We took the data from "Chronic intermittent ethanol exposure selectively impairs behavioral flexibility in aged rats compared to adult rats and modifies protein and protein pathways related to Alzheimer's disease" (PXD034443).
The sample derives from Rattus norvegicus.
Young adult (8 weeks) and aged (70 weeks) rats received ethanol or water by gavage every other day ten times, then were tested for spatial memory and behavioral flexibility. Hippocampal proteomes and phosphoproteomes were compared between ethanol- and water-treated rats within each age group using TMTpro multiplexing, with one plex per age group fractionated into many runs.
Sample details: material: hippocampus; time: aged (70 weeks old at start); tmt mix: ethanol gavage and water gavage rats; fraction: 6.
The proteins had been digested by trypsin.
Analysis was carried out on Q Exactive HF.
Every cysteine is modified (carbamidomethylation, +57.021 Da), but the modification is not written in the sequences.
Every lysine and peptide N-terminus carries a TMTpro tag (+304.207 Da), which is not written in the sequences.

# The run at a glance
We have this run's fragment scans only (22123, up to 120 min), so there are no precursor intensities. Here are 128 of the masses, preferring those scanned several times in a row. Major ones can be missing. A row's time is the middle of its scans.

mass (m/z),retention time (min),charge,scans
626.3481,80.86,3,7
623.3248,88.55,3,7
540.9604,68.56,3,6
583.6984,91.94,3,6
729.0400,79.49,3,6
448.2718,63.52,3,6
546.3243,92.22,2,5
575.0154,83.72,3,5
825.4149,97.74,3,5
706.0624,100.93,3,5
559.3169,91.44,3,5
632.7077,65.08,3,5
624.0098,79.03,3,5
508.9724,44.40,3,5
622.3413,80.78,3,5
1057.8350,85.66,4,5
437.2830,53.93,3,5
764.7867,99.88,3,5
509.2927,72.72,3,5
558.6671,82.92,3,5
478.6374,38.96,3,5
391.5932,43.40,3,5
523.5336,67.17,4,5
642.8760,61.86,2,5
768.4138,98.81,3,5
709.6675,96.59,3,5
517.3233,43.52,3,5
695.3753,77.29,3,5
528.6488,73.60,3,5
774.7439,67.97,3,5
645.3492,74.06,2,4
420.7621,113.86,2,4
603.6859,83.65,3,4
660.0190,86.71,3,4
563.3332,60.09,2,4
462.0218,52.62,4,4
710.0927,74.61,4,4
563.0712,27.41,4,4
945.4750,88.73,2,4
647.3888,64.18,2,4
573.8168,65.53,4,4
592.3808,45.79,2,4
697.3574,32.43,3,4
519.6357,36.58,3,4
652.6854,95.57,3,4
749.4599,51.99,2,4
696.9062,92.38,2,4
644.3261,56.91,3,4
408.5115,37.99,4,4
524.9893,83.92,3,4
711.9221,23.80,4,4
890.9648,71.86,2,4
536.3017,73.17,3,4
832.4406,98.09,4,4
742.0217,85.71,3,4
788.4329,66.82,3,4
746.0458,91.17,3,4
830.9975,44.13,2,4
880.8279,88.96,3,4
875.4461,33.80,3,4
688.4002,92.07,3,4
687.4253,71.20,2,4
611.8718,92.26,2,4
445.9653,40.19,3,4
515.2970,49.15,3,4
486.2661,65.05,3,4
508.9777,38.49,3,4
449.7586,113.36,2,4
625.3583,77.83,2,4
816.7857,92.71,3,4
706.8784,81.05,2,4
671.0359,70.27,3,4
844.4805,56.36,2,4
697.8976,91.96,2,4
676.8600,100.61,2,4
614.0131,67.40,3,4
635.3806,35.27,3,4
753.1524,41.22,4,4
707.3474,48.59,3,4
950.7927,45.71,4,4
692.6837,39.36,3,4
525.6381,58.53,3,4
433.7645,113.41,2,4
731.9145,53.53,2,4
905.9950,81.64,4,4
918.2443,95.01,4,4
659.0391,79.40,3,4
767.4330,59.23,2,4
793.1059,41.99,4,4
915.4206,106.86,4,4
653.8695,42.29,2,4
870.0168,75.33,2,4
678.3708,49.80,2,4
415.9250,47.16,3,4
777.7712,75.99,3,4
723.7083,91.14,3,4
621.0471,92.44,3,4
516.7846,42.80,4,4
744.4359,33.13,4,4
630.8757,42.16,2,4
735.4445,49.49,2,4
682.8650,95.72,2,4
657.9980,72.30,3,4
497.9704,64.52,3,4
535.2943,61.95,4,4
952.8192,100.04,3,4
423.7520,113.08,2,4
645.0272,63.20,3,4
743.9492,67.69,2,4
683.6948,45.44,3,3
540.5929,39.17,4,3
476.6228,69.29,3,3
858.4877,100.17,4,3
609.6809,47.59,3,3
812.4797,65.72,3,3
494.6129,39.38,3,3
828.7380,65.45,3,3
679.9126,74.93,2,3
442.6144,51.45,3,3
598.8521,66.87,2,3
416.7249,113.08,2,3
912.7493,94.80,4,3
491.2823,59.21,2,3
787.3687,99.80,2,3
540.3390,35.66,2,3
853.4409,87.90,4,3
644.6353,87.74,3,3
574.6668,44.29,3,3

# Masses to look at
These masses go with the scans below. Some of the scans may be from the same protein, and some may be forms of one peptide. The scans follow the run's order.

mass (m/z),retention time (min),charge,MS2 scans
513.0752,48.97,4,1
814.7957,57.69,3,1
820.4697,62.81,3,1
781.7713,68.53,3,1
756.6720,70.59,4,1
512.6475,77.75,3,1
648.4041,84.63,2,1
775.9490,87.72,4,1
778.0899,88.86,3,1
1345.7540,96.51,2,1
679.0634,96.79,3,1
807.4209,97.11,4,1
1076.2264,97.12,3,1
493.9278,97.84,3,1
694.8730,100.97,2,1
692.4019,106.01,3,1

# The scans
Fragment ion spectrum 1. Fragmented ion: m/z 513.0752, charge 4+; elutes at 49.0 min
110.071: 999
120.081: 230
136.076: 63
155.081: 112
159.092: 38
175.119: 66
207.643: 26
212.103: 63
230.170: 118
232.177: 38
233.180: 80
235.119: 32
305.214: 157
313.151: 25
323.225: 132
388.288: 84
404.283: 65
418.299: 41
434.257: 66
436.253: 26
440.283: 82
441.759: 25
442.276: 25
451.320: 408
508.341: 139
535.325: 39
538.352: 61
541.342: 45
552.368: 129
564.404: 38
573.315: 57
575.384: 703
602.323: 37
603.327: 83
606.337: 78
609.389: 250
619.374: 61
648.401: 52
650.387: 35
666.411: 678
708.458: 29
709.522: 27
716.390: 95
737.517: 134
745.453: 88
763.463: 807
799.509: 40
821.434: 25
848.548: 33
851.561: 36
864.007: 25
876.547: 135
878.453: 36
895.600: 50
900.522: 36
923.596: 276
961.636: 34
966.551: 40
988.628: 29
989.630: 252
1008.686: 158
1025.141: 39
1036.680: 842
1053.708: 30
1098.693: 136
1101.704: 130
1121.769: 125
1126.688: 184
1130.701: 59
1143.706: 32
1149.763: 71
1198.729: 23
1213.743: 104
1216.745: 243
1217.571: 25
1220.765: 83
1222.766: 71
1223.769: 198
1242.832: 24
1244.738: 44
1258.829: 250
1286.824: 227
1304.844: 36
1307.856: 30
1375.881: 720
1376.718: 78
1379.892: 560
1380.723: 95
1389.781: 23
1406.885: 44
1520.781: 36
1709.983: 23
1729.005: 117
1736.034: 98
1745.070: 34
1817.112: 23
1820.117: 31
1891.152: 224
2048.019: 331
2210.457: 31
Peptide matches: {"KWLLHPGGTK": "near certain, 99%"}
Interpreted peaks:
* 110.071 = imm. H
* 155.081 = internal PG
* 159.092 = imm. W
* 212.103 = internal PGG
* 235.119 = internal HP
* 305.214 = cleaved tag
* 313.151 = internal PGGT
* 441.759 = y_6-H2O++
* 451.320 = y_1
* 552.368 = y_2
* 575.384 = b_4++
* 609.389 = y_3
* 648.401 = y_4-H2O
* 666.411 = y_4
* 709.522 = a_1
* 737.517 = b_1
* 745.453 = y_5-H2O
* 763.463 = y_5
* 895.600 = a_2
* 900.522 = y_6
* 923.596 = b_2
* 1008.686 = a_3
* 1025.141 = p++
* 1036.680 = b_3
* 1121.769 = a_4
* 1126.688 = y_8
* 1149.763 = b_4
* 1258.829 = a_5
* 1286.824 = b_5

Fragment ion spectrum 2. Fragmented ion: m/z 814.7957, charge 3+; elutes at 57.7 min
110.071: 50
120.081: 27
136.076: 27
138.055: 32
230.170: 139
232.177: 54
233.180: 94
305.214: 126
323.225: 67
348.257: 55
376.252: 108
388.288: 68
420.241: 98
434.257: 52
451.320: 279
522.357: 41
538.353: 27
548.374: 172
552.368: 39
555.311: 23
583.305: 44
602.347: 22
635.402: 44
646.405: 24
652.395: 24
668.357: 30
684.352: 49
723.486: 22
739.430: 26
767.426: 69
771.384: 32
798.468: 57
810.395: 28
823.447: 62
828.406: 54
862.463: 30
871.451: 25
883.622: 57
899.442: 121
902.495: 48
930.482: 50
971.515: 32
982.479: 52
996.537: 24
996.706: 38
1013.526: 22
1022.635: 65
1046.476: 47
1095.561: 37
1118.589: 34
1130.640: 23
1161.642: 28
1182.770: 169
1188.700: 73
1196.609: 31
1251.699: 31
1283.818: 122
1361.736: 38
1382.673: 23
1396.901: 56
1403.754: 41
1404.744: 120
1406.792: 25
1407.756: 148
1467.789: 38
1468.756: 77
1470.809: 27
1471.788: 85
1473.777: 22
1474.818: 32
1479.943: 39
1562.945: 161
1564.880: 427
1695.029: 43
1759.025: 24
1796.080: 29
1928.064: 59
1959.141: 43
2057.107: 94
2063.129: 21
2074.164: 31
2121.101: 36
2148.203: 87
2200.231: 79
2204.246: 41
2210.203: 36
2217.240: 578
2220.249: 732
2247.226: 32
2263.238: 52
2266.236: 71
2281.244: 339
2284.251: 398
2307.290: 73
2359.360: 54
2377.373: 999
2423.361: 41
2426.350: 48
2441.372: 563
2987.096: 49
Peptide matches: {"DYTSGAM(ox)LTGELKK": "very likely, 90%"}
Interpreted peaks:
* 136.076 = imm. Y
* 305.214 = cleaved tag
* 420.241 = b_1
* 451.320 = y_1
* 555.311 = a_2
* 583.305 = b_2
* 684.352 = b_3
* 771.384 = b_4
* 810.395 = b_5-H2O
* 828.406 = b_5
* 871.451 = a_6
* 883.622 = y_2
* 899.442 = b_6
* 982.479 = b_7-CH4SO
* 996.537 = b_13++
* 996.706 = y_3
* 1046.476 = b_7
* 1095.561 = b_8-CH4SO
* 1182.770 = y_5
* 1196.609 = b_9-CH4SO
* 1283.818 = y_6
* 1382.673 = b_11-CH4SO
* 1396.901 = y_7
* 1479.943 = y_8-CH4SO
* 1695.029 = y_11-CH4SO
* 1759.025 = y_11
* 1796.080 = y_12-CH4SO
* 1928.064 = b_13-CH4SO
* 1959.141 = y_13-CH4SO

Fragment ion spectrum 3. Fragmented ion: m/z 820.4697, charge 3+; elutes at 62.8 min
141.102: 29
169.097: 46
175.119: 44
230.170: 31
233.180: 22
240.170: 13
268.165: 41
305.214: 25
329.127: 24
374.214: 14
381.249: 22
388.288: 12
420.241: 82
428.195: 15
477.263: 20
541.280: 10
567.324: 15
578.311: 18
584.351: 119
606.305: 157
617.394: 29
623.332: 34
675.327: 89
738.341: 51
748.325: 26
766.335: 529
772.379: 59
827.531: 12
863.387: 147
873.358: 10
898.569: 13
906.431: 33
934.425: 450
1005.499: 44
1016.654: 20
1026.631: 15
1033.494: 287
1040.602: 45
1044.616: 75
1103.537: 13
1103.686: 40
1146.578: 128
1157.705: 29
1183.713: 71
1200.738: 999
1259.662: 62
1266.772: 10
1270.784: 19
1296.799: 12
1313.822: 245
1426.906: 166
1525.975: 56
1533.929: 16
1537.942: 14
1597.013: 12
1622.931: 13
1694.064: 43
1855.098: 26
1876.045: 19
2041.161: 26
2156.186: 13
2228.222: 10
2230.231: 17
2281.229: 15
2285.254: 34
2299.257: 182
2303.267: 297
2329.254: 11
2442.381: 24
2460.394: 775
Peptide matches: {"DGECPAVIIPSKPLAQR": "near certain, 99%"}
Interpreted peaks:
* 141.102 = internal PA-CO
* 169.097 = internal PA
* 175.119 = y_1
* 268.165 = internal PAV
* 305.214 = cleaved tag
* 329.127 = internal CPA
* 374.214 = y_3
* 381.249 = internal PAVI
* 420.241 = b_1
* 428.195 = internal CPAV
* 477.263 = b_2
* 567.324 = y_5-NH3
* 578.311 = a_3
* 584.351 = y_5
* 606.305 = b_3
* 617.394 = internal PSK
* 738.341 = a_4
* 748.325 = b_4-H2O
* 766.335 = b_4
* 827.531 = internal PSKPL
* 863.387 = b_5
* 898.569 = internal PSKPLA
* 906.431 = a_6
* 934.425 = b_6
* 1005.499 = a_7
* 1016.654 = y_6
* 1033.494 = b_7
* 1103.686 = y_7
* 1146.578 = b_8
* 1183.713 = y_8-NH3
* 1200.738 = y_8
* 1259.662 = b_9
* 1296.799 = y_9-NH3
* 1313.822 = y_9
* 1426.906 = y_10
* 1525.975 = y_11
* 1597.013 = y_12
* 1694.064 = y_13
* 1876.045 = b_12

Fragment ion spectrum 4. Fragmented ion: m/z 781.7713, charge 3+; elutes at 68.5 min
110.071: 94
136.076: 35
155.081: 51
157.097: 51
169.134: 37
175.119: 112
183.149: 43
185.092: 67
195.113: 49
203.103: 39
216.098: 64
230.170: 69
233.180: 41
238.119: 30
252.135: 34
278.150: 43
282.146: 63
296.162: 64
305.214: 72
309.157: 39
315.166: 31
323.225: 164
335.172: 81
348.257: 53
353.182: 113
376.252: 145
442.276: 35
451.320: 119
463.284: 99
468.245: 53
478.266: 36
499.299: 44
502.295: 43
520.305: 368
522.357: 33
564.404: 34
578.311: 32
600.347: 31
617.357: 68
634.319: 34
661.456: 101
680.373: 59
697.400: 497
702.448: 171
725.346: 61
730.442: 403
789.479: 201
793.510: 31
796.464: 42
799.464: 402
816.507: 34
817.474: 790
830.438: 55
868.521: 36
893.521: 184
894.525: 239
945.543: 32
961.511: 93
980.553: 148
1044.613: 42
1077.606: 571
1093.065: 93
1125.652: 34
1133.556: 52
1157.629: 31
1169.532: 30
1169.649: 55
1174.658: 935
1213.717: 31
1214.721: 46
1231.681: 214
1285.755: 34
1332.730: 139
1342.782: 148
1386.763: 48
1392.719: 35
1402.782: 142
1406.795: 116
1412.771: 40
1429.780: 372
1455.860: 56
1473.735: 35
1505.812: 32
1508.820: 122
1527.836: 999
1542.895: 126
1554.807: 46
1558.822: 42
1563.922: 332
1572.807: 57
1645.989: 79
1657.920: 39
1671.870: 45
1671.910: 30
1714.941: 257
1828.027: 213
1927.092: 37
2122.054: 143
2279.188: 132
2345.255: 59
Peptide matches: {"ASGPLSPPTGPPSPVPTGPAVR": "near certain, 99%"}
Interpreted peaks:
* 155.081 = internal GP
* 157.097 = internal SP-CO
* 175.119 = y_1
* 185.092 = internal SP
* 195.113 = internal PP
* 252.135 = internal GPP
* 278.150 = internal PPT-H2O
* 282.146 = internal SPP
* 296.162 = internal PPT
* 305.214 = cleaved tag
* 348.257 = a_1
* 353.182 = internal PPTG
* 376.252 = b_1
* 442.276 = y_4
* 463.284 = b_2
* 478.266 = internal PPSPV
* 499.299 = y_5
* 502.295 = b_3-H2O
* 520.305 = b_3
* 600.347 = y_6
* 617.357 = b_4
* 680.373 = y_7-NH3
* 697.400 = y_7
* 702.448 = a_5
* 730.442 = b_5
* 789.479 = a_6
* 796.464 = y_8
* 799.464 = b_6-H2O
* 817.474 = b_6
* 893.521 = y_9
* 980.553 = y_10
* 1077.606 = y_11
* 1157.629 = y_12-NH3
* 1169.649 = b_10
* 1174.658 = y_12
* 1231.681 = y_13
* 1332.730 = y_14
* 1429.780 = y_15
* 1508.820 = y_16-H2O

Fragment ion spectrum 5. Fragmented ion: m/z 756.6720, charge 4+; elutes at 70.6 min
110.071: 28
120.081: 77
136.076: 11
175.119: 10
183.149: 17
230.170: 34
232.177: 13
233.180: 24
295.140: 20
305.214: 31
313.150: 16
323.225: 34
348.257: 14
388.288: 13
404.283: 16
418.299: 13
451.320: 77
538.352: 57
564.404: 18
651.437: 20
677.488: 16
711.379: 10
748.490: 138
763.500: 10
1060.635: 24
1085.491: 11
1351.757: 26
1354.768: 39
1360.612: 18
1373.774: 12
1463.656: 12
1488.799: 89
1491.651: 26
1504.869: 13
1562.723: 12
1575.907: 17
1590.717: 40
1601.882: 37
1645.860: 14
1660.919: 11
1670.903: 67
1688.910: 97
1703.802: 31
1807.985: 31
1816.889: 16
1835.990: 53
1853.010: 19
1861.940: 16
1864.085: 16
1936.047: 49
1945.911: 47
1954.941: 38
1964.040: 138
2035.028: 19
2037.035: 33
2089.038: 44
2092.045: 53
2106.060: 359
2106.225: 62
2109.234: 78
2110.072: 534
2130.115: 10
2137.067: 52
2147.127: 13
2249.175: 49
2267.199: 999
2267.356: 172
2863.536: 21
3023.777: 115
Peptide matches: {"AISSEGARPTVDLSFQPSQPLSK": "very likely, 90%"}
Interpreted peaks:
* 120.081 = imm. F
* 295.140 = internal QPS-H2O
* 305.214 = cleaved tag
* 313.150 = internal QPS
* 348.257 = a_1
* 451.320 = y_1
* 538.352 = y_2
* 651.437 = y_3
* 748.490 = y_4
* 1060.635 = y_7
* 1373.774 = b_11
* 1488.799 = b_12
* 1601.882 = b_13
* 1660.919 = a_14
* 1670.903 = b_14-H2O
* 1688.910 = b_14
* 1807.985 = a_15
* 1835.990 = b_15
* 1936.047 = a_16
* 1964.040 = b_16
* 2130.115 = b_18-H2O

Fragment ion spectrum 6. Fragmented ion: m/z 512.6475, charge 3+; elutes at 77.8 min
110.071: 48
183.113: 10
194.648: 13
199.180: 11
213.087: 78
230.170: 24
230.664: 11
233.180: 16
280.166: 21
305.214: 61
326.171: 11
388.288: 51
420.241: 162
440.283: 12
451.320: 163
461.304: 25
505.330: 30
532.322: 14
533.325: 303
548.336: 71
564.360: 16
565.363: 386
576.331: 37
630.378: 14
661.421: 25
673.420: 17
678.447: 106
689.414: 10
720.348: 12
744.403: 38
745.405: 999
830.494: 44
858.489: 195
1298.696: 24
Peptide matches: {"DLPDILNK": "near certain, 99%"}
Interpreted peaks:
* 213.087 = internal PD
* 305.214 = cleaved tag
* 326.171 = internal LPD
* 420.241 = b_1
* 451.320 = y_1
* 505.330 = a_2
* 533.325 = b_2
* 548.336 = y_2-NH3
* 565.363 = y_2
* 630.378 = b_3
* 661.421 = y_3-NH3
* 678.447 = y_3
* 745.405 = b_4
* 830.494 = a_5
* 858.489 = b_5

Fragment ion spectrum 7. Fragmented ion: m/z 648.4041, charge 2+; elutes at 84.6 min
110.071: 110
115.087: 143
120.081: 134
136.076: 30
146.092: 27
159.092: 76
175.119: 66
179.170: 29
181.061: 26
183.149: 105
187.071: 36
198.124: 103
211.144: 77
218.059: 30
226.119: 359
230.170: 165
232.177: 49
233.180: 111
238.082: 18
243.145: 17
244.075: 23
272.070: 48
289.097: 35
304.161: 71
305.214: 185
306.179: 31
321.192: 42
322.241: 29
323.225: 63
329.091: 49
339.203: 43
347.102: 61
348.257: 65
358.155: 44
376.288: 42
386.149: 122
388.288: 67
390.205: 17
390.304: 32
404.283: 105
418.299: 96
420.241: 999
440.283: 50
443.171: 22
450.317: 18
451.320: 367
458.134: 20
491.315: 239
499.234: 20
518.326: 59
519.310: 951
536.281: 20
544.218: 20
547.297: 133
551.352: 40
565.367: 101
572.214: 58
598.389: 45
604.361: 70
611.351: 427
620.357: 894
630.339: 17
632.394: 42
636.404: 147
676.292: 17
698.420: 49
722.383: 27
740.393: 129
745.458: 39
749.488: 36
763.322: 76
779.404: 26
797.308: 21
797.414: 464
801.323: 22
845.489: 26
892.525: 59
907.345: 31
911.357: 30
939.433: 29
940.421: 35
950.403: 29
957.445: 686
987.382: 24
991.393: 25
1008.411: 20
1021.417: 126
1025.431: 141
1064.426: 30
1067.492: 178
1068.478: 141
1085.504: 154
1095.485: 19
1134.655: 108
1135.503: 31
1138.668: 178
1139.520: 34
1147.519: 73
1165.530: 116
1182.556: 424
Peptide matches: no confident match

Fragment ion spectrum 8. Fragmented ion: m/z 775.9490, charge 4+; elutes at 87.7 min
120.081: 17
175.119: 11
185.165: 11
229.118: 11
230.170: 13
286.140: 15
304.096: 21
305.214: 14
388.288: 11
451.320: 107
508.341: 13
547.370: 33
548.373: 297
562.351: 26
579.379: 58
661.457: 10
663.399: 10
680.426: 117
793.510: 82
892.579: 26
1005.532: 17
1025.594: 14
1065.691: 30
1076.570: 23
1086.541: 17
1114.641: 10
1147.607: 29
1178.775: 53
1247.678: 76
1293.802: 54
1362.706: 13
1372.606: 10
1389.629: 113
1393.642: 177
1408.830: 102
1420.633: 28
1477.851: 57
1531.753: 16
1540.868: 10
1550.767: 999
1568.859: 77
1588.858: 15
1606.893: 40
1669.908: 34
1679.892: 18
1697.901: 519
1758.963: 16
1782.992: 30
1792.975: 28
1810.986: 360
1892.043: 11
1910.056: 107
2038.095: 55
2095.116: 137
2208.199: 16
Peptide matches: {"KLGGTIDDCELVEGLVLTQK": "near certain, 99%"}
Interpreted peaks:
* 229.118 = internal ID
* 286.140 = internal VEG
* 305.214 = cleaved tag
* 451.320 = y_1
* 562.351 = y_2-NH3
* 579.379 = y_2
* 663.399 = y_3-NH3
* 680.426 = y_3
* 793.510 = y_4
* 892.579 = y_5
* 1065.691 = b_5
* 1178.775 = b_6
* 1293.802 = b_7
* 1408.830 = b_8
* 1540.868 = a_9
* 1568.859 = b_9
* 1669.908 = a_10
* 1679.892 = b_10-H2O
* 1697.901 = b_10
* 1782.992 = a_11
* 1792.975 = b_11-H2O
* 1810.986 = b_11
* 1892.043 = b_12-H2O
* 1910.056 = b_12

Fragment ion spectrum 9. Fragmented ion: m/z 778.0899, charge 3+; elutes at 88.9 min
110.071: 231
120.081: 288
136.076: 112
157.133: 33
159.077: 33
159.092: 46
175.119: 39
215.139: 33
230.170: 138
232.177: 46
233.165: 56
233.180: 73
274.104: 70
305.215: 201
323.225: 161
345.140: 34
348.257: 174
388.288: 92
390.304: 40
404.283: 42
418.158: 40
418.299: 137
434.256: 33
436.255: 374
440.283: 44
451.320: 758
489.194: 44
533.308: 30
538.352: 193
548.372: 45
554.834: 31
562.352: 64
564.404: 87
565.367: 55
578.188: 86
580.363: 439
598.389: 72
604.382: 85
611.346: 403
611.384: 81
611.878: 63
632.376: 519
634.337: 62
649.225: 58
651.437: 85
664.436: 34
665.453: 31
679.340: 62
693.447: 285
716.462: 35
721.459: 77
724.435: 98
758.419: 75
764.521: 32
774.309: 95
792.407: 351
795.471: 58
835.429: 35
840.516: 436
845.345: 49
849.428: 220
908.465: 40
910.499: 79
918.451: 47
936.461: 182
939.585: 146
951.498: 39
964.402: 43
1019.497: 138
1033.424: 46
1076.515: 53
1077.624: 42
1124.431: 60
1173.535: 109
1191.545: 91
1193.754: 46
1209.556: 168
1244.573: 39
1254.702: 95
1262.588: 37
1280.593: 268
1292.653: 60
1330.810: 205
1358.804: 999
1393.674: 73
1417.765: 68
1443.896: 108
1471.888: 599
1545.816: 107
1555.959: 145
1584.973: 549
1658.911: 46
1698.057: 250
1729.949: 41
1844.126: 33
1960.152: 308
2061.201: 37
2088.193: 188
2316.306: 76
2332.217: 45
Peptide matches: {"MPVCGSTGDALVFIEK": "near certain, 99%"}
Interpreted peaks:
* 120.081 = imm. F
* 159.077 = internal TG
* 274.104 = internal TGD
* 305.215 = cleaved tag
* 345.140 = internal TGDA
* 436.255 = b_1
* 451.320 = y_1
* 533.308 = b_2
* 562.352 = y_7++
* 580.363 = y_2
* 604.382 = a_3
* 632.376 = b_3
* 693.447 = y_3
* 792.407 = b_4
* 840.516 = y_4
* 849.428 = b_5
* 908.465 = a_6
* 918.451 = b_6-H2O
* 936.461 = b_6
* 939.585 = y_5
* 1019.497 = b_7-H2O
* 1076.515 = b_8-H2O
* 1191.545 = b_9-H2O
* 1209.556 = b_9
* 1262.588 = b_10-H2O
* 1280.593 = b_10
* 1393.674 = b_11

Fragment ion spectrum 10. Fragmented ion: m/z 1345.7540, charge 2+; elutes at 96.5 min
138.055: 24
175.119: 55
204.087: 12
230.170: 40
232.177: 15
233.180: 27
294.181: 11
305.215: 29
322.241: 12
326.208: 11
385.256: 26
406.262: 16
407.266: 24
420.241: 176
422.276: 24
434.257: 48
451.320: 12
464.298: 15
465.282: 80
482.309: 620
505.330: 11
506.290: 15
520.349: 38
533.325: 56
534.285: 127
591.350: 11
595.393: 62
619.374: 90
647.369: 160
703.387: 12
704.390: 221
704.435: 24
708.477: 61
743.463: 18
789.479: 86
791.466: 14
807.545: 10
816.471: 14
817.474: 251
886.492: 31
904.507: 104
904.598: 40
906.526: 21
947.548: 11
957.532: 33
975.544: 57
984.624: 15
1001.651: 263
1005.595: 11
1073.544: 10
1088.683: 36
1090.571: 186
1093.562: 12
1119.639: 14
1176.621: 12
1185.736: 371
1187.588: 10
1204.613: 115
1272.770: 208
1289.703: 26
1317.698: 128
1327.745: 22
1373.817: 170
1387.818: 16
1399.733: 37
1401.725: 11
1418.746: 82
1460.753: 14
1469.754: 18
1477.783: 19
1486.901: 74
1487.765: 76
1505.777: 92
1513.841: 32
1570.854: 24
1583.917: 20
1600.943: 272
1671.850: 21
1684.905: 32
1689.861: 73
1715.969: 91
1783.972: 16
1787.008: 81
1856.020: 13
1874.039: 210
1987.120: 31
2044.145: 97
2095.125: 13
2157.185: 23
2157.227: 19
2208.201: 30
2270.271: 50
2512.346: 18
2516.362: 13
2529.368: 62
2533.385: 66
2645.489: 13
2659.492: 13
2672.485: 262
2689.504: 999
Peptide matches: {"DNLGISADNLTSPSPPVLIPPLR": "near certain, 99%"}
Interpreted peaks:
* 175.119 = y_1
* 294.181 = internal PPV
* 305.215 = cleaved tag
* 385.256 = y_3
* 407.266 = internal PPVL
* 420.241 = b_1
* 464.298 = y_4-H2O
* 465.282 = y_4-NH3
* 482.309 = y_4
* 506.290 = a_2
* 520.349 = internal PPVLI
* 534.285 = b_2
* 591.350 = internal PSPPVL
* 595.393 = y_5
* 619.374 = a_3
* 647.369 = b_3
* 704.390 = b_4
* 708.477 = y_6
* 789.479 = a_5
* 807.545 = y_7
* 817.474 = b_5
* 886.492 = b_6-H2O
* 904.507 = b_6
* 904.598 = y_8
* 947.548 = a_7
* 957.532 = b_7-H2O
* 975.544 = b_7
* 984.624 = y_9-NH3
* 1001.651 = y_9
* 1073.544 = b_8-NH3
* 1088.683 = y_10
* 1090.571 = b_8
* 1176.621 = a_9
* 1185.736 = y_11
* 1187.588 = b_9-NH3
* 1204.613 = b_9
* 1272.770 = y_12
* 1289.703 = a_10
* 1317.698 = b_10
* 1373.817 = y_13
* 1401.725 = b_11-NH3
* 1418.746 = b_11
* 1477.783 = a_12
* 1486.901 = y_14
* 1487.765 = b_12-H2O
* 1505.777 = b_12
* 1583.917 = y_15-NH3
* 1600.943 = y_15
* 1671.850 = b_14-H2O
* 1689.861 = b_14
* 1715.969 = y_16
* 1787.008 = y_17
* 1856.020 = y_18-H2O
* 1874.039 = y_18
* 1987.120 = y_19
* 2044.145 = y_20
* 2157.227 = y_21

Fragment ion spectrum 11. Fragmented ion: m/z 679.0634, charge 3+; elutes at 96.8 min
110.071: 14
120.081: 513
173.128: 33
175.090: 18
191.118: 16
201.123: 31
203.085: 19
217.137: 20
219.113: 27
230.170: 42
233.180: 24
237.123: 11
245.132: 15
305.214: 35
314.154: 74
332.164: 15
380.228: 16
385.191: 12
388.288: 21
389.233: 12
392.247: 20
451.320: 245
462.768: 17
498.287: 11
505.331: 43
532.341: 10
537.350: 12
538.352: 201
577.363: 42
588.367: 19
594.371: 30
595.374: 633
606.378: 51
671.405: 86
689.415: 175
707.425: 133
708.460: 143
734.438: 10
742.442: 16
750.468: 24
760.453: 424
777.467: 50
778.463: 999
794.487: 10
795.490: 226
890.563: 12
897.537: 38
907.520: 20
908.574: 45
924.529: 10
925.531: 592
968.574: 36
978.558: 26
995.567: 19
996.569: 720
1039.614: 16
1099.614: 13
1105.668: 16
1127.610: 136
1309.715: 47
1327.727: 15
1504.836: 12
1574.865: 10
Peptide matches: {"SITTAFAMLSLGSK": "near certain, 99%"}
Interpreted peaks:
* 120.081 = imm. F
* 173.128 = internal LS-CO
* 175.090 = internal AM-CO
* 191.118 = internal AF-CO
* 201.123 = internal LS
* 203.085 = internal AM
* 217.137 = internal ML-CO
* 219.113 = internal AF
* 245.132 = internal ML
* 305.214 = cleaved tag
* 314.154 = internal MLS-H2O
* 332.164 = internal MLS
* 392.247 = b_1
* 451.320 = y_1
* 505.331 = b_2
* 538.352 = y_2
* 577.363 = y_3-H2O
* 588.367 = b_3-H2O
* 595.374 = y_3
* 606.378 = b_3
* 689.415 = b_4-H2O
* 707.425 = b_4
* 708.460 = y_4
* 750.468 = a_5
* 760.453 = b_5-H2O
* 778.463 = b_5
* 795.490 = y_5
* 890.563 = y_6-H2O
* 897.537 = a_6
* 907.520 = b_6-H2O
* 908.574 = y_6
* 925.531 = b_6
* 968.574 = a_7
* 978.558 = b_7-H2O
* 996.569 = b_7
* 1039.614 = y_7
* 1099.614 = a_8
* 1127.610 = b_8
* 1309.715 = b_10-H2O
* 1327.727 = b_10

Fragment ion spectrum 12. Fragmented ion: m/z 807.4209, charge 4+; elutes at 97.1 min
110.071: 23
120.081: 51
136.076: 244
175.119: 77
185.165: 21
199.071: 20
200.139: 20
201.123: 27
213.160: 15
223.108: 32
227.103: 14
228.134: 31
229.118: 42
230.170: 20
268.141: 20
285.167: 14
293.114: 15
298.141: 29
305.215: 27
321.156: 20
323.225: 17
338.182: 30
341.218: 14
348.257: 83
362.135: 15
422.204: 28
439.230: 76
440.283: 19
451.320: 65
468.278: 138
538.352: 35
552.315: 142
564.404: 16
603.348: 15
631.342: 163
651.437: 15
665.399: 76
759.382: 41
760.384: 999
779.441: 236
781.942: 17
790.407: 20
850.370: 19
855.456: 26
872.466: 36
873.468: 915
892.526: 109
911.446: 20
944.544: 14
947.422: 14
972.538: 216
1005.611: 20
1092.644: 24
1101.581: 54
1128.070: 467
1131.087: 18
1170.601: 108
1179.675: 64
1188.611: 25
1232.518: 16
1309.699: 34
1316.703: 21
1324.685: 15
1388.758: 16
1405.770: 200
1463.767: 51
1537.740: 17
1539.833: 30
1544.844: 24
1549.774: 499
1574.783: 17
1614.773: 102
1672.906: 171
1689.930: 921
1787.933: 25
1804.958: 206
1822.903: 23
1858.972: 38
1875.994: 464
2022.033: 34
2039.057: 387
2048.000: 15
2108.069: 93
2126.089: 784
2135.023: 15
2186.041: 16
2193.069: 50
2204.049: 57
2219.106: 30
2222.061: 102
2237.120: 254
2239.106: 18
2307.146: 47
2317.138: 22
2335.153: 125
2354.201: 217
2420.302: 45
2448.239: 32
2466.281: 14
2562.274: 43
Peptide matches: {"YYELVESYADQRPESSLLNLITYR": "near certain, 99%"}
Interpreted peaks:
* 136.076 = imm. Y
* 175.119 = y_1
* 185.165 = internal LV-CO
* 200.139 = internal LN-CO
* 201.123 = internal SL
* 213.160 = internal LV
* 227.103 = internal PE
* 228.134 = internal LN
* 229.118 = internal VE
* 285.167 = internal QR
* 293.114 = internal YE
* 305.215 = cleaved tag
* 321.156 = y_2-NH3
* 338.182 = y_2
* 341.218 = internal LLN
* 422.204 = y_3-NH3
* 439.230 = y_3
* 440.283 = a_1
* 468.278 = b_1
* 552.315 = y_4
* 603.348 = a_2
* 631.342 = b_2
* 665.399 = y_5
* 760.384 = b_3
* 779.441 = y_6
* 855.456 = b_4-H2O
* 873.468 = b_4
* 892.526 = y_7
* 911.446 = b_12++
* 944.544 = a_5
* 972.538 = b_5
* 1005.611 = y_8
* 1092.644 = y_9
* 1101.581 = b_6
* 1128.070 = y_19++
* 1170.601 = b_7-H2O
* 1179.675 = y_10
* 1188.611 = b_7
* 1405.770 = y_12
* 1537.740 = b_10
* 1544.844 = y_13-NH3
* 1672.906 = y_14-NH3
* 1689.930 = y_14
* 1787.933 = y_15-NH3
* 1804.958 = y_15
* 1858.972 = y_16-NH3
* 1875.994 = y_16
* 2022.033 = y_17-NH3
* 2039.057 = y_17
* 2048.000 = b_14
* 2108.069 = y_18-H2O
* 2126.089 = y_18
* 2135.023 = b_15
* 2204.049 = b_16-H2O
* 2222.061 = b_16
* 2237.120 = y_19-H2O
* 2307.146 = a_17
* 2317.138 = b_17-H2O
* 2335.153 = b_17
* 2354.201 = y_20
* 2448.239 = b_18
* 2562.274 = b_19

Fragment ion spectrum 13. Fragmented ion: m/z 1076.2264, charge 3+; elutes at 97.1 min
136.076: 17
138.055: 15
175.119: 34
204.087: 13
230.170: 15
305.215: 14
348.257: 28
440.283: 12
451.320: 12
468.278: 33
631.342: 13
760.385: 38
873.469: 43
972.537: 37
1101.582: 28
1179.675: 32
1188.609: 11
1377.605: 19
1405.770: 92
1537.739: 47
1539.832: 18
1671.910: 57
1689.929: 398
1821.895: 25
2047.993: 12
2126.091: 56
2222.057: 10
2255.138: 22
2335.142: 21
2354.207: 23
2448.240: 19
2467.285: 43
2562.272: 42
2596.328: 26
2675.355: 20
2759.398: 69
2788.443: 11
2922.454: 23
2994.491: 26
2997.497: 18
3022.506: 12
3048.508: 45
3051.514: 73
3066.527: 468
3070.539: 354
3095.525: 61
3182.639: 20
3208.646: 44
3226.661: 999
Same neutral mass as scan 12, at another charge and at about the same time. Recurring here: scan 12's b_18, b_19, y_1, y_10, y_12, y_14, y_18 and y_20.
Peptide matches: {"YYELVESYADQRPESSLLNLITYR": "near certain, 99%"}
Interpreted peaks:
* 136.076 = imm. Y
* 175.119 = y_1
* 305.215 = cleaved tag
* 440.283 = a_1
* 468.278 = b_1
* 631.342 = b_2
* 760.385 = b_3
* 873.469 = b_4
* 972.537 = b_5
* 1101.582 = b_6
* 1179.675 = y_10
* 1188.609 = b_7
* 1405.770 = y_12
* 1537.739 = b_10
* 1671.910 = y_14-H2O
* 1689.929 = y_14
* 1821.895 = b_12
* 2047.993 = b_14
* 2126.091 = y_18
* 2222.057 = b_16
* 2255.138 = y_19
* 2335.142 = b_17
* 2354.207 = y_20
* 2448.240 = b_18
* 2467.285 = y_21
* 2562.272 = b_19
* 2596.328 = y_22
* 2675.355 = b_20
* 2759.398 = y_23
* 2788.443 = b_21
* 3226.661 = p

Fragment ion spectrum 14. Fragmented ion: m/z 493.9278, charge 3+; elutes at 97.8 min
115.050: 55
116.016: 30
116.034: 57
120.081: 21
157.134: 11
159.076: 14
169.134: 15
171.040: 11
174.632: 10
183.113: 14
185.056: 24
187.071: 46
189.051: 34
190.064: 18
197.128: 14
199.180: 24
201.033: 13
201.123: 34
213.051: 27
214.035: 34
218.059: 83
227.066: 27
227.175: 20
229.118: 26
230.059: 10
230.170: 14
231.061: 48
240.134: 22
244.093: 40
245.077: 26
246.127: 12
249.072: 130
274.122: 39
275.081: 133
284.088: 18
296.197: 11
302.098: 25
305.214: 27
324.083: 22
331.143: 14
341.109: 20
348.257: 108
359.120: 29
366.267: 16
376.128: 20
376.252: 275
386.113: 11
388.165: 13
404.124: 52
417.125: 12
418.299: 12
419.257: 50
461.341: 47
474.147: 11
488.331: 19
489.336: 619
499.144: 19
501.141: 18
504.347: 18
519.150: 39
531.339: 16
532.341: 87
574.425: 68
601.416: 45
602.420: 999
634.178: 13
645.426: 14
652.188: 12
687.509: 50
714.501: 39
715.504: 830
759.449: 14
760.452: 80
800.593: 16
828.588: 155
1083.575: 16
Peptide matches: {"ALLLLCGGEDD": "near certain, 99%"}
Interpreted peaks:
* 115.050 = internal GG
* 116.034 = y_1-H2O
* 159.076 = internal GE-CO
* 187.071 = internal GE
* 190.064 = internal CG-CO
* 199.180 = internal LL-CO
* 218.059 = internal CG
* 227.066 = internal ED-H2O
* 227.175 = internal LL
* 231.061 = y_2-H2O
* 244.093 = internal GGE
* 245.077 = internal ED
* 246.127 = internal LC-CO
* 249.072 = y_2
* 274.122 = internal LC
* 275.081 = internal CGG
* 284.088 = internal GED-H2O
* 302.098 = internal GED
* 305.214 = cleaved tag
* 331.143 = internal LCG
* 348.257 = a_1
* 359.120 = internal GGED
* 376.252 = b_1
* 388.165 = internal LCGG
* 404.124 = internal CGGE
* 417.125 = y_4-H2O
* 461.341 = a_2
* 474.147 = y_5-H2O
* 489.336 = b_2
* 574.425 = a_3
* 602.420 = b_3
* 634.178 = y_6-H2O
* 652.188 = y_6
* 687.509 = a_4
* 715.504 = b_4
* 800.593 = a_5
* 828.588 = b_5

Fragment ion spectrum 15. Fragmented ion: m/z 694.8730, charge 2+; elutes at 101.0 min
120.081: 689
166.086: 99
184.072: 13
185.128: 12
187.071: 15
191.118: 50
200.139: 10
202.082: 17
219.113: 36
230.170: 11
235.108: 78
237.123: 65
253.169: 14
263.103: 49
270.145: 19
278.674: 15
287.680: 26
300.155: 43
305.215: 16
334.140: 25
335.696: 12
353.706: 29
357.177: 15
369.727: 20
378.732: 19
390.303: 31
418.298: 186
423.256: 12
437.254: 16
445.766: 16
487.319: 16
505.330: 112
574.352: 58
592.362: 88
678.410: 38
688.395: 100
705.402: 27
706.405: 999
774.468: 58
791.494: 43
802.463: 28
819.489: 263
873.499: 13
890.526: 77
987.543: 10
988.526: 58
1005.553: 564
Peptide matches: {"ISSNLADFAF": "near certain, 99%"}
Interpreted peaks:
* 120.081 = imm. F
* 166.086 = y_1
* 184.072 = internal SN-H2O
* 185.128 = internal LA
* 187.071 = internal AD
* 202.082 = internal SN
* 219.113 = y_2-H2O
* 235.108 = internal DF-CO
* 237.123 = y_2
* 263.103 = internal DF
* 300.155 = internal LAD
* 305.215 = cleaved tag
* 334.140 = internal ADF
* 390.303 = a_1
* 418.298 = b_1
* 487.319 = b_2-H2O
* 505.330 = b_2
* 574.352 = b_3-H2O
* 592.362 = b_3
* 678.410 = a_4
* 688.395 = b_4-H2O
* 706.405 = b_4
* 791.494 = a_5
* 802.463 = b_5-NH3
* 819.489 = b_5
* 873.499 = b_6-NH3
* 890.526 = b_6
* 987.543 = b_7-H2O
* 988.526 = b_7-NH3
* 1005.553 = b_7

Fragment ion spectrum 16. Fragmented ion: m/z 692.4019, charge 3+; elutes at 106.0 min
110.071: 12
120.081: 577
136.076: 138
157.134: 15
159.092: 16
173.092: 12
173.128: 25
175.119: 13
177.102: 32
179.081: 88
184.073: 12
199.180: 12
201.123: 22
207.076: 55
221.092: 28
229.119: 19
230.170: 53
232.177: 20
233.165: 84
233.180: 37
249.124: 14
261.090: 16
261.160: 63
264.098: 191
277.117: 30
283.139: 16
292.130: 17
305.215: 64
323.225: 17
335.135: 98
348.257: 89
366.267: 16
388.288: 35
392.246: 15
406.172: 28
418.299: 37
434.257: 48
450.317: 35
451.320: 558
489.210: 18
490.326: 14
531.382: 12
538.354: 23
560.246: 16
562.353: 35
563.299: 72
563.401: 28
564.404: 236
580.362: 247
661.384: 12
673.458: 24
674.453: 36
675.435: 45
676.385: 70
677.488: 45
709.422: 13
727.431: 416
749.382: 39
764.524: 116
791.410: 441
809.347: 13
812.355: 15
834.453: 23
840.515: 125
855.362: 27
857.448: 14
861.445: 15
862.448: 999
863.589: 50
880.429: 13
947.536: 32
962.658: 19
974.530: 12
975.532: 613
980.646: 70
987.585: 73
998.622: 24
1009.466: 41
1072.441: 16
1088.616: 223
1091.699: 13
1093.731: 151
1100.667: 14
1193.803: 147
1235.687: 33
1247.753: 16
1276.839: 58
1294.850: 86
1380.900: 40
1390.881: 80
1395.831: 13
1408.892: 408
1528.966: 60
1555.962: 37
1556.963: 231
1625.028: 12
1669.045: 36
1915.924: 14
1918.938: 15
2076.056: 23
Peptide matches: {"EELDAILFIFEK": "near certain, 99%"}
Interpreted peaks:
* 120.081 = imm. F
* 201.123 = internal LD-CO
* 229.119 = internal LD
* 233.165 = internal LF-CO
* 249.124 = internal FE-CO
* 261.160 = internal LF
* 277.117 = internal FE
* 305.215 = cleaved tag
* 434.257 = b_1
* 451.320 = y_1
* 562.353 = y_2-H2O
* 563.299 = b_2
* 580.362 = y_2
* 676.385 = b_3
* 709.422 = y_3-H2O
* 727.431 = y_3
* 791.410 = b_4
* 834.453 = a_5
* 840.515 = y_4
* 862.448 = b_5
* 947.536 = a_6
* 975.532 = b_6
* 987.585 = y_5
* 1088.616 = b_7
* 1100.667 = y_6
* 1235.687 = b_8

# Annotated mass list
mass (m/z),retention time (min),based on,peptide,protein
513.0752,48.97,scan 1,KWLLHPGGTK,Reln
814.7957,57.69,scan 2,DYTSGAM(ox)LTGELKK,Wars1
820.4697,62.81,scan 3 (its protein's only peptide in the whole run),DGECPAVIIPSKPLAQR,Slc44a2 (rests on one peptide)
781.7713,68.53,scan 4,ASGPLSPPTGPPSPVPTGPAVR,Tsc2
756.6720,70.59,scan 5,AISSEGARPTVDLSFQPSQPLSK,Tsc2
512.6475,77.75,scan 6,DLPDILNK,Ralgapa1
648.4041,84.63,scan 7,no label,-
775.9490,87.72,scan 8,KLGGTIDDCELVEGLVLTQK,Cct4
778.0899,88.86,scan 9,MPVCGSTGDALVFIEK,Reln
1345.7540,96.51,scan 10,DNLGISADNLTSPSPPVLIPPLR,Ralgapa1
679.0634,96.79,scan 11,SITTAFAMLSLGSK,Serpina1
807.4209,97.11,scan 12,YYELVESYADQRPESSLLNLITYR,Tsc2
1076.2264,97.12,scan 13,YYELVESYADQRPESSLLNLITYR,Tsc2
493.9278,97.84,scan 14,ALLLLCGGEDD,Anxa5
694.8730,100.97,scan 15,ISSNLADFAF,Serpina1
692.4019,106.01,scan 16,EELDAILFIFEK,Ralgapa1

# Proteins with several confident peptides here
- Scans 1 and 9: 2 peptides of Reelin (Reln, P58751). These scans cover residues 2336-2361 of its 3462 residues.
- Scans 4, 5, 12 and 13: 3 peptides of Tuberin (Tsc2, P49816). These scans cover residues 407-430, 659-680 and 1364-1386 of its 1809 residues.
- Scans 6, 10 and 16: 3 peptides of Ral GTPase-activating protein subunit alpha-1 (Ralgapa1, O55007). These scans cover residues 79-90, 869-876 and 1102-1124 of its 2035 residues.
- Scans 11 and 15: 2 peptides of Alpha-1-antiproteinase (Serpina1, P17475). These scans cover residues 44-53 and 74-87 of its 411 residues.